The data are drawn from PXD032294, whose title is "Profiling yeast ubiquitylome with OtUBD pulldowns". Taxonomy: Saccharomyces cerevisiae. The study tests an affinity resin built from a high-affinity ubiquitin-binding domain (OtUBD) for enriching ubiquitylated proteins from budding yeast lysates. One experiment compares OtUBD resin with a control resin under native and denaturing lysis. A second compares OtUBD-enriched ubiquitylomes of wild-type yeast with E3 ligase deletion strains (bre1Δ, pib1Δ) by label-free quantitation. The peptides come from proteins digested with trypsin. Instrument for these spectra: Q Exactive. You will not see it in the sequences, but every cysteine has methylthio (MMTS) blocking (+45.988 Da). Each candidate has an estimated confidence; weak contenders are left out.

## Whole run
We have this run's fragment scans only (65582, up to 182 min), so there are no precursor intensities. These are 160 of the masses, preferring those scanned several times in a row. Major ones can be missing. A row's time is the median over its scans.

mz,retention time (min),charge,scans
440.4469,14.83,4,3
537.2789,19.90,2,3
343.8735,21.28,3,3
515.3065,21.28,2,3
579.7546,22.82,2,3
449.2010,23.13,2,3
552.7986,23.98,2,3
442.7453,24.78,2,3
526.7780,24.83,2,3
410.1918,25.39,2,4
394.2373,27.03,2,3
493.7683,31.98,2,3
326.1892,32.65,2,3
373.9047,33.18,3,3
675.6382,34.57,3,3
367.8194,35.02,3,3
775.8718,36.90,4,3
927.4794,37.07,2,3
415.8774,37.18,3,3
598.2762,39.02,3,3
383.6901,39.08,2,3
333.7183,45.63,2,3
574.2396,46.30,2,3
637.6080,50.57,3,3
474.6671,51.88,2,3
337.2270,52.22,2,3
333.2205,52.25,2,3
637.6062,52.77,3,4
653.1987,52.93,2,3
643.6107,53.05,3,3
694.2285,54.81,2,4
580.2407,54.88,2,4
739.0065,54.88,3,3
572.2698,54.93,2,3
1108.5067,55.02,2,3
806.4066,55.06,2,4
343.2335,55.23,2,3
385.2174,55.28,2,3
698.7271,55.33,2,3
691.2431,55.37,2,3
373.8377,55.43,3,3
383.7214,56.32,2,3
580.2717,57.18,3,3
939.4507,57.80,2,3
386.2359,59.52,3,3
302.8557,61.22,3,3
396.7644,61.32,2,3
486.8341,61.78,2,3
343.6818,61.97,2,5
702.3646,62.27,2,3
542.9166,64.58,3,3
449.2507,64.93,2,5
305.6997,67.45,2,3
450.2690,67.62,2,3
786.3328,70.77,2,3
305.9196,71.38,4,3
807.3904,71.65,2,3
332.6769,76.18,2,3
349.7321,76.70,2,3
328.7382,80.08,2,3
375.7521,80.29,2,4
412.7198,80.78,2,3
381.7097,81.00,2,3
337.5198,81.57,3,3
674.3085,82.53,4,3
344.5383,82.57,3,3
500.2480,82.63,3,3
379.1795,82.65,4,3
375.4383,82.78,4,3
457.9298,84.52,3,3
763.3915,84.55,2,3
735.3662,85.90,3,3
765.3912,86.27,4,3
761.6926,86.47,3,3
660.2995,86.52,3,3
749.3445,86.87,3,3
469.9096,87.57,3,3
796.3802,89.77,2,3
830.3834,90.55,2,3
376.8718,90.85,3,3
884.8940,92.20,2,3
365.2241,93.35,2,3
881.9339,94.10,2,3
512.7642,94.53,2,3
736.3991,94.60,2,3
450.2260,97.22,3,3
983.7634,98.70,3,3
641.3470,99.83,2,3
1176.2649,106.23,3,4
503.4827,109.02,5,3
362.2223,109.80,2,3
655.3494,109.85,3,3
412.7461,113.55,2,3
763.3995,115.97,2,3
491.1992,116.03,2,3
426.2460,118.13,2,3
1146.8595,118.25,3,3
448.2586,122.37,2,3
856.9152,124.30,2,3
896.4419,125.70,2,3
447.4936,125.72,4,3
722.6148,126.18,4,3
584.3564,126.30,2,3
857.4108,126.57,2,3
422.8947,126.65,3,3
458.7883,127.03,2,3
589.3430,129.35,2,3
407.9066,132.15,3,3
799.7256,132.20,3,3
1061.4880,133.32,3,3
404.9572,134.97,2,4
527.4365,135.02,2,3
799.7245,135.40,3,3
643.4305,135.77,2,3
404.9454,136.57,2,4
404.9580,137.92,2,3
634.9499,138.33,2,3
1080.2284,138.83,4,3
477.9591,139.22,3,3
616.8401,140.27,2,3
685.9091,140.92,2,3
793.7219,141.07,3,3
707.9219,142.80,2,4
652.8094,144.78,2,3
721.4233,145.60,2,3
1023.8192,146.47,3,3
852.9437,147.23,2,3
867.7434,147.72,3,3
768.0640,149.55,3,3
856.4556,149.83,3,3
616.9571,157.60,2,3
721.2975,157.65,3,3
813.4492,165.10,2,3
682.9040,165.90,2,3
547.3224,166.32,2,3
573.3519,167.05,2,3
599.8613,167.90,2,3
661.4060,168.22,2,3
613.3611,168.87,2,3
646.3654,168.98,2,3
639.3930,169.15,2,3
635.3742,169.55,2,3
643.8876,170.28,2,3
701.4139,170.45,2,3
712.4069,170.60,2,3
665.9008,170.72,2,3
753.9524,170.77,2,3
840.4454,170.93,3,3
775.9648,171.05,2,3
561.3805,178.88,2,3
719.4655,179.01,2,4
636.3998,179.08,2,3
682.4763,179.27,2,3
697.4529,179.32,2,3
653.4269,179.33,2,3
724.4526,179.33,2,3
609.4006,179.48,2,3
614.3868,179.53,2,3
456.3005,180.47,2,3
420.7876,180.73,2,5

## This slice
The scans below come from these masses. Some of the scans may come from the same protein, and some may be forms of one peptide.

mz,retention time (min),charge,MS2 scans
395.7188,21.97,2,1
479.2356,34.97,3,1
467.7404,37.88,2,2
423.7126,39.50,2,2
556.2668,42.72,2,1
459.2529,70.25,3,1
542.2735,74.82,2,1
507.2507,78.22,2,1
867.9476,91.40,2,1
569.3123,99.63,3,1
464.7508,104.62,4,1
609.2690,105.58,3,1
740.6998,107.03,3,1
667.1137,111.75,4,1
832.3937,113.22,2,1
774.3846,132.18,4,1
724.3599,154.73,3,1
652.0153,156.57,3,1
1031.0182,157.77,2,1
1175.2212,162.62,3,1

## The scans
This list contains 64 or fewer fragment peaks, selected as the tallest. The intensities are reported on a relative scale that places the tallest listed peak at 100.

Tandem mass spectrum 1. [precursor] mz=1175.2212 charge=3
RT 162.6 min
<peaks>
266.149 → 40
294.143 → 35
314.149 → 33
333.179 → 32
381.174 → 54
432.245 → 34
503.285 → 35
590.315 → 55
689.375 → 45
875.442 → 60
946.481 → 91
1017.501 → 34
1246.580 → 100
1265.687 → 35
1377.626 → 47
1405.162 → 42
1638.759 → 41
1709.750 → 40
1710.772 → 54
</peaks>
Ions assigned:
294.14 b3-H2O
333.18 y3
381.17 b4-H2O
432.25 y4
503.29 y5
590.32 y6
689.38 y7
875.44 y9
946.48 y10
1017.50 y11
1246.58 y13
1377.63 y14
1638.76 y16
1709.75 y17
Matches:
1) [Acetyl]-ATPSFGNSSPQLTFTHVANFMNDAAADVSAVDAK [high]
Source protein: Nucleoporin NUP188 (NUP188, P52593)

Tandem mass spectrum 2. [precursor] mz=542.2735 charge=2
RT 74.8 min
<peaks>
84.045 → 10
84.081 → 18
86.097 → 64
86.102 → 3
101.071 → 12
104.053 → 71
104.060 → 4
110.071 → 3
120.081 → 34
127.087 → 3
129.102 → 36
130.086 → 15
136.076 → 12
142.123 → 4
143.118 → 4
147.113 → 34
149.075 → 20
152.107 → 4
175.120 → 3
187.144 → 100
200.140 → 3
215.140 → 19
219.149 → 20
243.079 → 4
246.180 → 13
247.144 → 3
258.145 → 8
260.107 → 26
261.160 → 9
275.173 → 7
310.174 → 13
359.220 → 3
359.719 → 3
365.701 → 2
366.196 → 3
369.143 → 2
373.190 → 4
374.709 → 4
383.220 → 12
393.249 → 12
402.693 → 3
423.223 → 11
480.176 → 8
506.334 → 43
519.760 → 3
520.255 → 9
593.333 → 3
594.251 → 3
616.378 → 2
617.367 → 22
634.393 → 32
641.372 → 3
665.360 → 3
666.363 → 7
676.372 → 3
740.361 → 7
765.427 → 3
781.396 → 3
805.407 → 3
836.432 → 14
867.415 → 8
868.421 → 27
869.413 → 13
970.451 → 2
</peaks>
Ions assigned:
84.05 imm. E-H2O
84.08 imm. K-NH3
86.10 imm. L/I
104.05 imm. M
120.08 imm. F
129.10 y1-H2O
130.09 y1-NH3
147.11 y1
187.14 a2
215.14 b2
258.15 y2-H2O
261.16 internal IF
423.22 y3
593.33 y5
740.36 y6
805.41 y7-CH4SO
869.41 y7
970.45 y8
Matches:
1) LTEM[Oxidation]GIFEK [very high]
Source protein: U3 small nucleolar RNA-associated protein 12 (DIP2, Q12220)

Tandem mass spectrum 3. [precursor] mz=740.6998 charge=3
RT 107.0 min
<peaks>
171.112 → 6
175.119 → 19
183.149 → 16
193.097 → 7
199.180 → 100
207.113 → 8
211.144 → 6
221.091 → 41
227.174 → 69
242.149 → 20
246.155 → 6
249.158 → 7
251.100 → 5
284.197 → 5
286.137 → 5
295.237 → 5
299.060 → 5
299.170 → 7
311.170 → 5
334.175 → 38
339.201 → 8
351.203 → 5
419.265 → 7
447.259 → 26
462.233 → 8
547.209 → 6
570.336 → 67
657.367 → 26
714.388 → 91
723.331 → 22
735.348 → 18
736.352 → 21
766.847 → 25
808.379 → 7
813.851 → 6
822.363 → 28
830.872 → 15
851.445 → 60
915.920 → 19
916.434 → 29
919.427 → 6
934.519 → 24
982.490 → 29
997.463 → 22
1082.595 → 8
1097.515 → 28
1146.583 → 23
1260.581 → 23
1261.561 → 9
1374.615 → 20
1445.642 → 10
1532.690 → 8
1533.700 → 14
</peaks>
Ions assigned:
171.11 internal GL
175.12 y1
193.10 internal YG-CO
199.18 a2
221.09 internal YG
227.17 b2
242.15 internal LQ
246.16 y2
299.17 internal GLQ
334.18 internal LYG
419.27 a4
447.26 b4
462.23 internal YGLQ
570.34 y6
657.37 y7
714.39 y8
723.33 y14 2+
766.85 y15 2+
822.36 y16-NH3 2+
830.87 y16 2+
851.45 y9
915.92 y18 2+
982.49 y10
997.46 y19 2+
1097.52 y11
1260.58 y12
1374.62 y13
1445.64 y14
1532.69 y15
1533.70 y15 M+1
Matches:
1) ILYGLQSANYDMHGSPGGLAR [very high]
Source protein: Inositol phosphorylceramide synthase catalytic subunit AUR1 (AUR1, P36107)

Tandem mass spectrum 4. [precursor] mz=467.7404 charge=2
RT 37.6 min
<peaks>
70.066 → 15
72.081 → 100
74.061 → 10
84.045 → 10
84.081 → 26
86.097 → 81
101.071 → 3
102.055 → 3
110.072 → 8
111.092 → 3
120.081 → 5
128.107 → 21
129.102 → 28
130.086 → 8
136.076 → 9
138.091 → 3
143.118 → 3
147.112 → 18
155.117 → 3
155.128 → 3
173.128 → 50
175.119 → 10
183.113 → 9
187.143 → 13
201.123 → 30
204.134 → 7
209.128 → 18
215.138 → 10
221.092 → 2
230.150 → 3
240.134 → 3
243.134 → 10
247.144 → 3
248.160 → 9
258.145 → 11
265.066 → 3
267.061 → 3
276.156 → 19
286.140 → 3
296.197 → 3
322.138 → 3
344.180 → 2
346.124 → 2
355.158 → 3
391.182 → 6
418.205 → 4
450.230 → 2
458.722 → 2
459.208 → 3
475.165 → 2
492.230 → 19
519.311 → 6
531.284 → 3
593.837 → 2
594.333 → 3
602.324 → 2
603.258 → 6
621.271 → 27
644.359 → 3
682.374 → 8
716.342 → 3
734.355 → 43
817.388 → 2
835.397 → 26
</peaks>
Ions assigned:
72.08 imm. V
74.06 imm. T
84.05 imm. E-H2O
84.08 imm. K-NH3
86.10 imm. L/I
102.06 imm. E
129.10 y1-H2O
130.09 y1-NH3
147.11 y1
173.13 a2
183.11 b2-H2O
187.14 internal TL-CO
201.12 b2
215.14 internal TL
243.13 internal LE
258.15 y2-H2O
276.16 y2
296.20 b3-H2O
344.18 internal TLE
346.12 internal ETD
391.18 y3
418.21 y7 2+
459.21 internal LETD
475.17 internal ETDE
492.23 y4
603.26 y5-H2O
621.27 y5
716.34 y6-H2O
734.36 y6
817.39 y7-H2O
835.40 y7
Matches:
1) VTLETDEK [very high]
Source protein: Regulation of enolase protein 1 (REE1, P40893)

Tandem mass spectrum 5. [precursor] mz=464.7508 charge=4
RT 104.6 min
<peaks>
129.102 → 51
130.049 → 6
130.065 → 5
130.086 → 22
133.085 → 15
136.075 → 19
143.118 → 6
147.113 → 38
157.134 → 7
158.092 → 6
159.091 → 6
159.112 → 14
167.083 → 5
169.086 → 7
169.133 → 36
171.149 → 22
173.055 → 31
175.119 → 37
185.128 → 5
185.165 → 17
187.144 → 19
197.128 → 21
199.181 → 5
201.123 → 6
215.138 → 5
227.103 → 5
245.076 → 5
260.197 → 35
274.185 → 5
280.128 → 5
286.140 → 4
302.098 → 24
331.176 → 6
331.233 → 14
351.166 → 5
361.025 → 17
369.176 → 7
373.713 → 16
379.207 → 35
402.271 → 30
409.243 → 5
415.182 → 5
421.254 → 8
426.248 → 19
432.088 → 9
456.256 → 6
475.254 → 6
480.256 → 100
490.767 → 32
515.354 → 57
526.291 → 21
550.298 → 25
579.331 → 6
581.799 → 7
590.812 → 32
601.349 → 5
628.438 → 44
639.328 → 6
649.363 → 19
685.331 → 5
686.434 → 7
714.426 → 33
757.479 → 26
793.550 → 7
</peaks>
Ions assigned:
158.09 y1-NH3
175.12 y1
379.21 y3
426.25 b7 2+
480.26 y4
490.77 b8 2+
526.29 b9 2+
579.33 y5
581.80 b10-H2O 2+
590.81 b10 2+
601.35 b5
639.33 b11 2+
686.43 a6
714.43 b6
Matches:
1) RPFLSLHEAEPVTGFR [very high]
Source protein: RNA exonuclease NGL2 (NGL2, Q03264)

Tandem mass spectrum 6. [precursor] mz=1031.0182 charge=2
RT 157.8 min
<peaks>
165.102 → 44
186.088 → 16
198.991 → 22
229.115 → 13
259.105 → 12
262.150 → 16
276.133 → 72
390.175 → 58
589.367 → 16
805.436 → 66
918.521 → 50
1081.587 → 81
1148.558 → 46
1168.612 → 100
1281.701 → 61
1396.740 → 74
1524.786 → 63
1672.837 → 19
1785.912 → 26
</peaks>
Ions assigned:
229.12 internal DL
259.11 b2-NH3
262.15 y2
276.13 b2
390.18 b3
589.37 y5
805.44 y7
918.52 y8
1081.59 y9
1168.61 y10
1281.70 y11
1396.74 y12
1524.79 y13
1785.91 y15
Matches:
1) FQNFQDLSYLSETLISR [very high]
Source protein: Nucleoporin NUP188 (NUP188, P52593)

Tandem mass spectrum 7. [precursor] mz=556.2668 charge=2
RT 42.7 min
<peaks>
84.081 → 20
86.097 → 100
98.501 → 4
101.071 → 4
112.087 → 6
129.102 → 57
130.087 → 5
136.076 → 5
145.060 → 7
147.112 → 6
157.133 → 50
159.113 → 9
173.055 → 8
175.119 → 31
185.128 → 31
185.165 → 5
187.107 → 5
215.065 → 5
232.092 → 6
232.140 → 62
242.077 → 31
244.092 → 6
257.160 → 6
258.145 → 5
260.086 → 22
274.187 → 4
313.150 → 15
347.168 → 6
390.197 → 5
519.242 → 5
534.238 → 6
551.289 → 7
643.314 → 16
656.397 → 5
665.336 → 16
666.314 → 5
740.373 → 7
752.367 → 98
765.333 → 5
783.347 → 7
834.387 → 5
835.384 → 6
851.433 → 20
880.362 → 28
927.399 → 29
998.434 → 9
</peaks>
Ions assigned:
84.08 imm. K-NH3
86.10 imm. L/I
101.07 imm. Q
129.10 y1-H2O
130.09 y1-NH3
147.11 y1
157.13 a2
185.13 b2
257.16 y2-H2O
258.15 y2-NH3
390.20 y3
519.24 y4
666.31 y5
927.40 y8
998.43 y9
Matches:
1) LASSSFEDQK [very high]
Source protein: Myosin-1 (MYO1, P08964)

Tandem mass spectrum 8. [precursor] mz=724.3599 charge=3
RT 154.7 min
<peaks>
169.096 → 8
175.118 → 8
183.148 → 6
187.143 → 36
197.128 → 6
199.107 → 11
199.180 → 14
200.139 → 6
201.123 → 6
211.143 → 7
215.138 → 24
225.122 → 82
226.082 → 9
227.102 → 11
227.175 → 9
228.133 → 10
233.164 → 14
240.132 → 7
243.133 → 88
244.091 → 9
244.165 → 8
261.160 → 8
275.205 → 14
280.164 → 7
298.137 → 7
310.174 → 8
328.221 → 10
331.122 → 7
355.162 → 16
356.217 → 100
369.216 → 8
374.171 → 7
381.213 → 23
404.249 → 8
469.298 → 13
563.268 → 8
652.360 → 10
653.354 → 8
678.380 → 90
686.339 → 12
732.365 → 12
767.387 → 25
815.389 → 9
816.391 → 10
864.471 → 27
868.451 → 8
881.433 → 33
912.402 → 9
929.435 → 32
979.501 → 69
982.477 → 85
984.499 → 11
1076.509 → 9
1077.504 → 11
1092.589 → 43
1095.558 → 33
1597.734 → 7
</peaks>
Ions assigned:
169.10 b2
275.21 y2
298.14 b3
331.12 internal TND
404.25 y3
652.36 y5
686.34 b6
767.39 y6
815.39 b7
881.43 y7
912.40 b8-NH3
929.44 b8
982.48 y8
1076.51 b9
1077.50 b9 M+1
1095.56 y9
Matches:
1) APEQFIENFLTNDTFEKK [very high]
Source protein: Nucleoporin NUP188 (NUP188, P52593)

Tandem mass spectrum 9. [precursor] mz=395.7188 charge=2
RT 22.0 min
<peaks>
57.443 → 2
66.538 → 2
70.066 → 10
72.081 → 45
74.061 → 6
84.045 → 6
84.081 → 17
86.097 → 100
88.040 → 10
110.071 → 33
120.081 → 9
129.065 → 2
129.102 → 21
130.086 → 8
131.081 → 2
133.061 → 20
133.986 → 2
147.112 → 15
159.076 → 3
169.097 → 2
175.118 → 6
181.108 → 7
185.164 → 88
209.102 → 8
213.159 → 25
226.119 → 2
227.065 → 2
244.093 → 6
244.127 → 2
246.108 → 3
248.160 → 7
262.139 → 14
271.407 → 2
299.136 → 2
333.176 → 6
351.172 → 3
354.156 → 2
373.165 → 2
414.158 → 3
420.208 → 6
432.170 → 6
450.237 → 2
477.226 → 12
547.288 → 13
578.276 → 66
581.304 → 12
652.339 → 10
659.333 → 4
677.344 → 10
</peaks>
Ions assigned:
72.08 imm. V
74.06 imm. T
84.08 imm. K-NH3
86.10 imm. L/I
88.04 imm. D
129.10 y1-H2O
130.09 y1-NH3
131.08 internal TG-CO
147.11 y1
159.08 internal TG
185.16 a2
213.16 b2
244.13 y2-H2O
246.11 internal TGS
262.14 y2
333.18 y3
420.21 y4
477.23 y5
578.28 y6
659.33 y7-H2O
677.34 y7
Matches:
1) LVTGSADK [very high]
Source protein: U3 small nucleolar RNA-associated protein 12 (DIP2, Q12220)

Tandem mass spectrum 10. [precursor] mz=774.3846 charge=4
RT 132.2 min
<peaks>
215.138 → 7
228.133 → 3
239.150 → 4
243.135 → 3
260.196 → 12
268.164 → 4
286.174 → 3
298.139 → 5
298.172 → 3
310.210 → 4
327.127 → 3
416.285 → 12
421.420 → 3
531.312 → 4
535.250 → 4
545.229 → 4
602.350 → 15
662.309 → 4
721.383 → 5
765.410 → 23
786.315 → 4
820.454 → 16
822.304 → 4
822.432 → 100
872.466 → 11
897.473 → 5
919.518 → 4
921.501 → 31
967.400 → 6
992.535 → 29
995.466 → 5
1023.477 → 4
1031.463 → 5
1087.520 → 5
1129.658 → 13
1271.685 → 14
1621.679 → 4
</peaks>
Ions assigned:
215.14 internal LE-CO
228.13 internal AVG
239.15 b3-H2O
243.14 internal LE
260.20 y2
298.14 internal PAE
416.29 y4
531.31 y5
602.35 y6
765.41 y7
822.43 y8
921.50 y9
967.40 b9
992.54 y10
1087.52 b20 2+
Matches:
1) GAKPAECTYLEAHKDTDLLAVGYADGVIK [high]
Source protein: U3 small nucleolar RNA-associated protein 12 (DIP2, Q12220)

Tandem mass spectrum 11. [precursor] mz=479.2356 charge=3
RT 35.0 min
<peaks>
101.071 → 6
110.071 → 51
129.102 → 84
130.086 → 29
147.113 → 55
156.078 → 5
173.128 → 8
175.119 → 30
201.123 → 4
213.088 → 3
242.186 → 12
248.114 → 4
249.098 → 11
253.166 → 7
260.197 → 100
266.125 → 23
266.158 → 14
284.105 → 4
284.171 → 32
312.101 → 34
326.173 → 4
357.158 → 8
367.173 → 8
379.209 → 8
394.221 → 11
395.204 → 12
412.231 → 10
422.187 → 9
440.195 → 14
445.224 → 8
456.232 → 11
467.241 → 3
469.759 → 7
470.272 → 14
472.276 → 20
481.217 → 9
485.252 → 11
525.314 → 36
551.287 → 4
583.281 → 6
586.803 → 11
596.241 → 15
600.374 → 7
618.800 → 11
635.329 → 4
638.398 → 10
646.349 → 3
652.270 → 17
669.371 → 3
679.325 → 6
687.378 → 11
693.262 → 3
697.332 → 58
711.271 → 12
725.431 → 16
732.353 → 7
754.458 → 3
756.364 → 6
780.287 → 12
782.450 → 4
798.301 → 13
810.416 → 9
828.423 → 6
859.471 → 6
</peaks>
Ions assigned:
101.07 imm. Q
110.07 imm. H
129.10 y1-H2O
130.09 y1-NH3
147.11 y1
248.11 b2-H2O
249.10 b2-NH3
266.13 b2
284.17 y2
367.17 b3
379.21 internal LQH
394.22 y3-H2O
395.20 y3-NH3
412.23 y3
481.22 b4
525.31 y4
596.24 b5
638.40 y5
693.26 b6-H2O
711.27 b6
725.43 y6
780.29 b7-H2O
798.30 b7
Matches:
1) HQTNDDSLLQHK [very high]
Source protein: RNA exonuclease NGL2 (NGL2, Q03264)

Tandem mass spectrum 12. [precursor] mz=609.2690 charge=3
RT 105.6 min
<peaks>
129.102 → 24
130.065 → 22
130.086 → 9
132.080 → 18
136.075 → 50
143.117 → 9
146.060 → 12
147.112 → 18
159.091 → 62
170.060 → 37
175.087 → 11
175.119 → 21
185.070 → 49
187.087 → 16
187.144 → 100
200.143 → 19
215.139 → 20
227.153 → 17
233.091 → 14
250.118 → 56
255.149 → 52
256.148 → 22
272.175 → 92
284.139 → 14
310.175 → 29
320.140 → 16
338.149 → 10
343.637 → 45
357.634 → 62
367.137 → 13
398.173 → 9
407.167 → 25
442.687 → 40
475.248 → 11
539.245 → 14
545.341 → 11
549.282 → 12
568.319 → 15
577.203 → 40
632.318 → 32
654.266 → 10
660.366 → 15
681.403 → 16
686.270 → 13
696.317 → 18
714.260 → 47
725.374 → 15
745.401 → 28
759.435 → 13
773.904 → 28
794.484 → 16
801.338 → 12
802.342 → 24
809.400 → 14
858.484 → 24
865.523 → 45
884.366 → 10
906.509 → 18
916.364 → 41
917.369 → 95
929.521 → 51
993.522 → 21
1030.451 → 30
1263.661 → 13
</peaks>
Ions assigned: -
Matches: none found
Several fragments fit a peptide of similar m/z: NYPWNDKFVDEIKR (3+, m/z 608.64): y1 175.12, y4 545.34, y5 660.37, y6 759.44, y7 906.51, y10 1263.66

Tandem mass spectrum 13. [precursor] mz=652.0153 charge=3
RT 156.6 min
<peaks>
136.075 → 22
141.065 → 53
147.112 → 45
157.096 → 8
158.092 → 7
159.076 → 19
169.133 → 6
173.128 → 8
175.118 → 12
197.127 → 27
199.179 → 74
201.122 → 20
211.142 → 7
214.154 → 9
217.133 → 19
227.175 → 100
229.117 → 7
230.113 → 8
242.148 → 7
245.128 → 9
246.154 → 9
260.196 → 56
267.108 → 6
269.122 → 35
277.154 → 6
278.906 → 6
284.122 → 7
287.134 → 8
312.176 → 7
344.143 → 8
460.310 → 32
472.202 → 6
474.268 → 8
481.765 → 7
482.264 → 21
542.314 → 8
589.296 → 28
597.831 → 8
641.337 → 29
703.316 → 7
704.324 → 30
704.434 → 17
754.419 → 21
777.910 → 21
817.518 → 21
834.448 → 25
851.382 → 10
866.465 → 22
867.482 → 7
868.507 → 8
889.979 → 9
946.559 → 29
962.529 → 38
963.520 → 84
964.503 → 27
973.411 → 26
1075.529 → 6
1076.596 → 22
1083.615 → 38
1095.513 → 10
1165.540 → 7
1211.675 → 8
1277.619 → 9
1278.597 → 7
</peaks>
Ions assigned:
141.07 b2-H2O
147.11 y1
159.08 b2
260.20 y2
269.12 b3-H2O
287.13 b3
344.14 internal LDD
460.31 y4
472.20 internal QLDD
542.31 y9 2+
597.83 y10-NH3 2+
704.43 y6
777.91 y13 2+
817.52 y7
834.45 y14 2+
946.56 y8
1083.62 y9
1211.68 y10
Matches:
1) GTQLDDLQHELMISIIK [very high]
Source protein: Nucleoporin NUP188 (NUP188, P52593)

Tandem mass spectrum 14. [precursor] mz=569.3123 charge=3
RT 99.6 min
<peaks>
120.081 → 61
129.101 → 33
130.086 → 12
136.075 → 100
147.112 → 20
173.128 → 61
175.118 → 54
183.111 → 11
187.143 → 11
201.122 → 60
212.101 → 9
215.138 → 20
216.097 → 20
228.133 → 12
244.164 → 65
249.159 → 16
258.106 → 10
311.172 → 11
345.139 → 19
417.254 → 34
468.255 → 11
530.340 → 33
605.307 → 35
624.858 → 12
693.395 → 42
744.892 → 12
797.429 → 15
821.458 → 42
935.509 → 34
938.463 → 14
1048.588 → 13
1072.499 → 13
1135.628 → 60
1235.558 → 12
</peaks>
Ions assigned:
136.08 imm. Y
173.13 a2
175.12 y1
183.11 b2-H2O
201.12 b2
216.10 internal SQ
228.13 internal LN
258.11 internal QE
311.17 b3-H2O
345.14 internal SQE
417.25 y3
468.26 y7 2+
530.34 y4
624.86 y10 2+
693.40 y5
744.89 y12-NH3 2+
821.46 y6
935.51 y7
1048.59 y8
1135.63 y9
Matches:
1) LSQEISLNQYLNKR [very high]
Source protein: Myosin-1 (MYO1, P08964)

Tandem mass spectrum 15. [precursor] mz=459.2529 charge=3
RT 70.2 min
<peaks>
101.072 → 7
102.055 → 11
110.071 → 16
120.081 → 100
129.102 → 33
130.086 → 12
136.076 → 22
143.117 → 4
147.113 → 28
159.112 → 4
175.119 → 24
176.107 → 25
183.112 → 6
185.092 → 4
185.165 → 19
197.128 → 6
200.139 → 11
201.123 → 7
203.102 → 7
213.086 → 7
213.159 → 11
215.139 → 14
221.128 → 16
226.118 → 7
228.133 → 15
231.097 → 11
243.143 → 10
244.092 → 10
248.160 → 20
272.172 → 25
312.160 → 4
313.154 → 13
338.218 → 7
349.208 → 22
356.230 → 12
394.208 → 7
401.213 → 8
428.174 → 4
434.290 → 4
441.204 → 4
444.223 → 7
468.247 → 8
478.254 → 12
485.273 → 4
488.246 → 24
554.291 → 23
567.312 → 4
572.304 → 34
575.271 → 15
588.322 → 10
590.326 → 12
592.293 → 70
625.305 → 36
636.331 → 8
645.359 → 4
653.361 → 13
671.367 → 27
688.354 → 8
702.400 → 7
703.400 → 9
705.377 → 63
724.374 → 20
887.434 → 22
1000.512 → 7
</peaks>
Ions assigned:
102.06 imm. E
129.10 y1-H2O
130.09 y1-NH3
147.11 y1
226.12 b2-NH3
243.14 b2
248.16 y2
338.22 b3-H2O
349.21 y3
356.23 b3
394.21 y7-NH3 2+
468.25 b4-NH3
478.25 y4
485.27 b4
554.29 b5-H2O
567.31 y10 2+
572.30 b5
575.27 y5-NH3
592.29 y5
653.36 b6-H2O
671.37 b6
688.35 y6-NH3
705.38 y6
Matches:
1) NKIESVLNETTK [very high]
Source protein: Fatty aldehyde dehydrogenase HFD1 (HFD1, Q04458)
Probable co-eluting peptide: FTEIYVHSPER (3+, m/z 459.90): y1 175.12, y3 401.21, y4 488.25, y5 625.31, y6 724.37, y7 887.43

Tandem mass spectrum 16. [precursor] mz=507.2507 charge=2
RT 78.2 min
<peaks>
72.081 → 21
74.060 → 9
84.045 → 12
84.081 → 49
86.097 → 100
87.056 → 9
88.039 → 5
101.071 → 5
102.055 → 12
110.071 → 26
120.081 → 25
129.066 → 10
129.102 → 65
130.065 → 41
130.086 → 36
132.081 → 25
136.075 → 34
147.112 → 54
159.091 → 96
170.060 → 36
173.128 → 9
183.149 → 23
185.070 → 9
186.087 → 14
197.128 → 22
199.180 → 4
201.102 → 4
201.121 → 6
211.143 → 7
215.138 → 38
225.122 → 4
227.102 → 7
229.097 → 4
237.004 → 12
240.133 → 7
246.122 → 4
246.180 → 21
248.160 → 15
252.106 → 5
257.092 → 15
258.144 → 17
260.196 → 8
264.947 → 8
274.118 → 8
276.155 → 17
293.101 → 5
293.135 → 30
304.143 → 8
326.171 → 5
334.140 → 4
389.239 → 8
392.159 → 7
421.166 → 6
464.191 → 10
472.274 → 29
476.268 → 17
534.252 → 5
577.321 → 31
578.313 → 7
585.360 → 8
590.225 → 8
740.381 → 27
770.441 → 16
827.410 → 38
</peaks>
Ions assigned:
74.06 imm. T
84.05 imm. E-H2O
84.08 imm. K-NH3
86.10 imm. L/I
102.06 imm. E
129.10 y1-H2O
130.09 y1-NH3
136.08 imm. Y
147.11 y1
159.09 imm. W
246.12 a2
258.14 y2-H2O
274.12 b2
276.16 y2
389.24 y3
476.27 y4
577.32 y5
740.38 y6
827.41 y7
Matches:
1) WSYTSIEK [very high]
Source protein: Inositol phosphorylceramide synthase catalytic subunit AUR1 (AUR1, P36107)

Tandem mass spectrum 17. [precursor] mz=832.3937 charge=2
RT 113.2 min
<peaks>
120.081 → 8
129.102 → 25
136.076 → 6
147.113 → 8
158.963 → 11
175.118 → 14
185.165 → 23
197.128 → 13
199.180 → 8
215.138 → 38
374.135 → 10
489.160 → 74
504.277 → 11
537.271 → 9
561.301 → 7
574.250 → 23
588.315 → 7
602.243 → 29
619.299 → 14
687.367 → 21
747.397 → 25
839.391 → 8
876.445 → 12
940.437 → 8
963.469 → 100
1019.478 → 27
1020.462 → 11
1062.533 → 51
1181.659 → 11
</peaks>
Ions assigned:
120.08 imm. F
175.12 y1
374.14 b3
489.16 b4
504.28 y4
574.25 a5
588.32 y10 2+
602.24 b5
619.30 y5
747.40 y6
876.45 y7
963.47 y8
1062.53 y9
Matches:
1) [Gln->pyro-Glu]-QFDDLVSEKDEISR [very high]
Source protein: Myosin-1 (MYO1, P08964)

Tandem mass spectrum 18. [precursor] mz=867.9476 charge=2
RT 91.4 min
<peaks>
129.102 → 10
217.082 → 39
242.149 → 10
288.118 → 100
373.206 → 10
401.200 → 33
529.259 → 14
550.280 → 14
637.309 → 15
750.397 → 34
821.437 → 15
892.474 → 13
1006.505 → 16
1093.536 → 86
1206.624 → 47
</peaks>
Ions assigned:
129.10 y1-H2O
217.08 b2
242.15 internal LQ
288.12 b3
373.21 a4
401.20 b4
529.26 b5
550.28 y5
637.31 y6
750.40 y7
821.44 y8
892.47 y9
1006.51 y10
1093.54 y11
1206.62 y12
Matches:
1) TDALQISNAALSSSTQK [very high]
Source protein: Myosin-1 (MYO1, P08964)

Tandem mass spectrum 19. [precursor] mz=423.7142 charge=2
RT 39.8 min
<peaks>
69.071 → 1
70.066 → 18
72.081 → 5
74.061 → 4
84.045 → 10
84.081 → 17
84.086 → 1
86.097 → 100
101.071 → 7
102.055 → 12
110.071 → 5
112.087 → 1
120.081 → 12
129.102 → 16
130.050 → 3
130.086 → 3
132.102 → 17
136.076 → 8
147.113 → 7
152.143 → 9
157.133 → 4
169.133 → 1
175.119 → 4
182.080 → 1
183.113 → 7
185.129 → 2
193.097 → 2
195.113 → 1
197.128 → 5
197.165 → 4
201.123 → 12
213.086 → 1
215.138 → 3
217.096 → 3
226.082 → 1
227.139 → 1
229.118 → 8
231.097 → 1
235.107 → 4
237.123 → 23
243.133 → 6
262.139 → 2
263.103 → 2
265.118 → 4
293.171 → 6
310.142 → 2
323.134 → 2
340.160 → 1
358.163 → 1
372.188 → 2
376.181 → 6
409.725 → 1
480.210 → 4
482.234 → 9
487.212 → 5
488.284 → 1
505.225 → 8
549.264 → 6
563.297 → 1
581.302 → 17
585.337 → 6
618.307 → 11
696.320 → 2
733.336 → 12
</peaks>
Ions assigned:
84.05 imm. E-H2O
84.08 imm. K-NH3
86.10 imm. L/I
102.06 imm. E
129.10 y1-H2O
130.09 y1-NH3
147.11 y1
201.12 a2
229.12 b2
262.14 y2
358.16 y6-H2O 2+
376.18 y3
487.21 y4-H2O
505.23 y4
618.31 y5
733.34 y6
Matches:
1) LDIENDK [very high]
Source protein: U3 small nucleolar RNA-associated protein 12 (DIP2, Q12220) (or a close relative)

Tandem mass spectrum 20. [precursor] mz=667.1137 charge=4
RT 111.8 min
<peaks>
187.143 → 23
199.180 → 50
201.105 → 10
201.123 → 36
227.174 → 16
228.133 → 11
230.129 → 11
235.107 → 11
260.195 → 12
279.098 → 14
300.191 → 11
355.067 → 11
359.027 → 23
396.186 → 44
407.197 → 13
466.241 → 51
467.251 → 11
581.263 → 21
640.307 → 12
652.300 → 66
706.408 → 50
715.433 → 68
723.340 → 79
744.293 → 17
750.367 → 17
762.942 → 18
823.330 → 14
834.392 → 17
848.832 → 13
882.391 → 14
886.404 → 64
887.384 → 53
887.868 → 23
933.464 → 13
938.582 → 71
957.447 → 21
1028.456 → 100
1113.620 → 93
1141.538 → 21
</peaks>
Ions assigned:
706.41 y13 2+
715.43 y6
750.37 b6
762.94 y14 2+
1028.46 b8
1113.62 y10
1141.54 b9
Matches:
1) VKETEYYDILGIKPEATPTEIKK [high]
Source protein: Protein CAJ1 (CAJ1, P39101)

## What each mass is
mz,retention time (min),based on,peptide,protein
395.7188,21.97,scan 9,LVTGSADK,DIP2
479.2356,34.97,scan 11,HQTNDDSLLQHK,NGL2
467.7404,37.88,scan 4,VTLETDEK,REE1
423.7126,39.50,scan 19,LDIENDK,DIP2 (or a close relative)
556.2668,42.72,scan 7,LASSSFEDQK,MYO1
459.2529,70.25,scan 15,NKIESVLNETTK,HFD1
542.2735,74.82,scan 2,LTEM[Oxidation]GIFEK,DIP2
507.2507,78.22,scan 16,WSYTSIEK,AUR1
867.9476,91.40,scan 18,TDALQISNAALSSSTQK,MYO1
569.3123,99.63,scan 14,LSQEISLNQYLNKR,MYO1
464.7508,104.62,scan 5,RPFLSLHEAEPVTGFR,NGL2
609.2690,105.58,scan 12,not assigned,-
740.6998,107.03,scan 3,ILYGLQSANYDMHGSPGGLAR,AUR1
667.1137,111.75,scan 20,VKETEYYDILGIKPEATPTEIKK,CAJ1
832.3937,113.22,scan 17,[Gln->pyro-Glu]-QFDDLVSEKDEISR,MYO1
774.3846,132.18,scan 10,GAKPAECTYLEAHKDTDLLAVGYADGVIK,DIP2
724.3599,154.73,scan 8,APEQFIENFLTNDTFEKK,NUP188
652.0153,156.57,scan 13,GTQLDDLQHELMISIIK,NUP188
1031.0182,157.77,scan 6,FQNFQDLSYLSETLISR,NUP188
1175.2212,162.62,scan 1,[Acetyl]-ATPSFGNSSPQLTFTHVANFMNDAAADVSAVDAK,NUP188

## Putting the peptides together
- Scans 1, 6, 8 and 13: 4 peptides of Nucleoporin NUP188 (NUP188, P52593). These scans cover residues 2-35, 244-260, 407-424 and 580-596 of its 1655 residues.
- Scans 2, 9, 10 and 19: 4 peptides of U3 small nucleolar RNA-associated protein 12 (DIP2, Q12220). These scans cover residues 76-104, 231-237, 242-250 and 488-495 of its 943 residues. 1 of the peptides could also come from a close relative.
- Scans 3 and 16: 2 peptides of Inositol phosphorylceramide synthase catalytic subunit AUR1 (AUR1, P36107). These scans cover residues 207-227 and 329-336 of its 401 residues.
- Scans 5 and 11: 2 peptides of RNA exonuclease NGL2 (NGL2, Q03264). These scans cover residues 31-42 and 96-111 of its 515 residues.
- Scans 7, 14, 17 and 18: 4 peptides of Myosin-1 (MYO1, P08964). These scans cover residues 932-945, 1188-1201, 1269-1278 and 1695-1711 of its 1928 residues.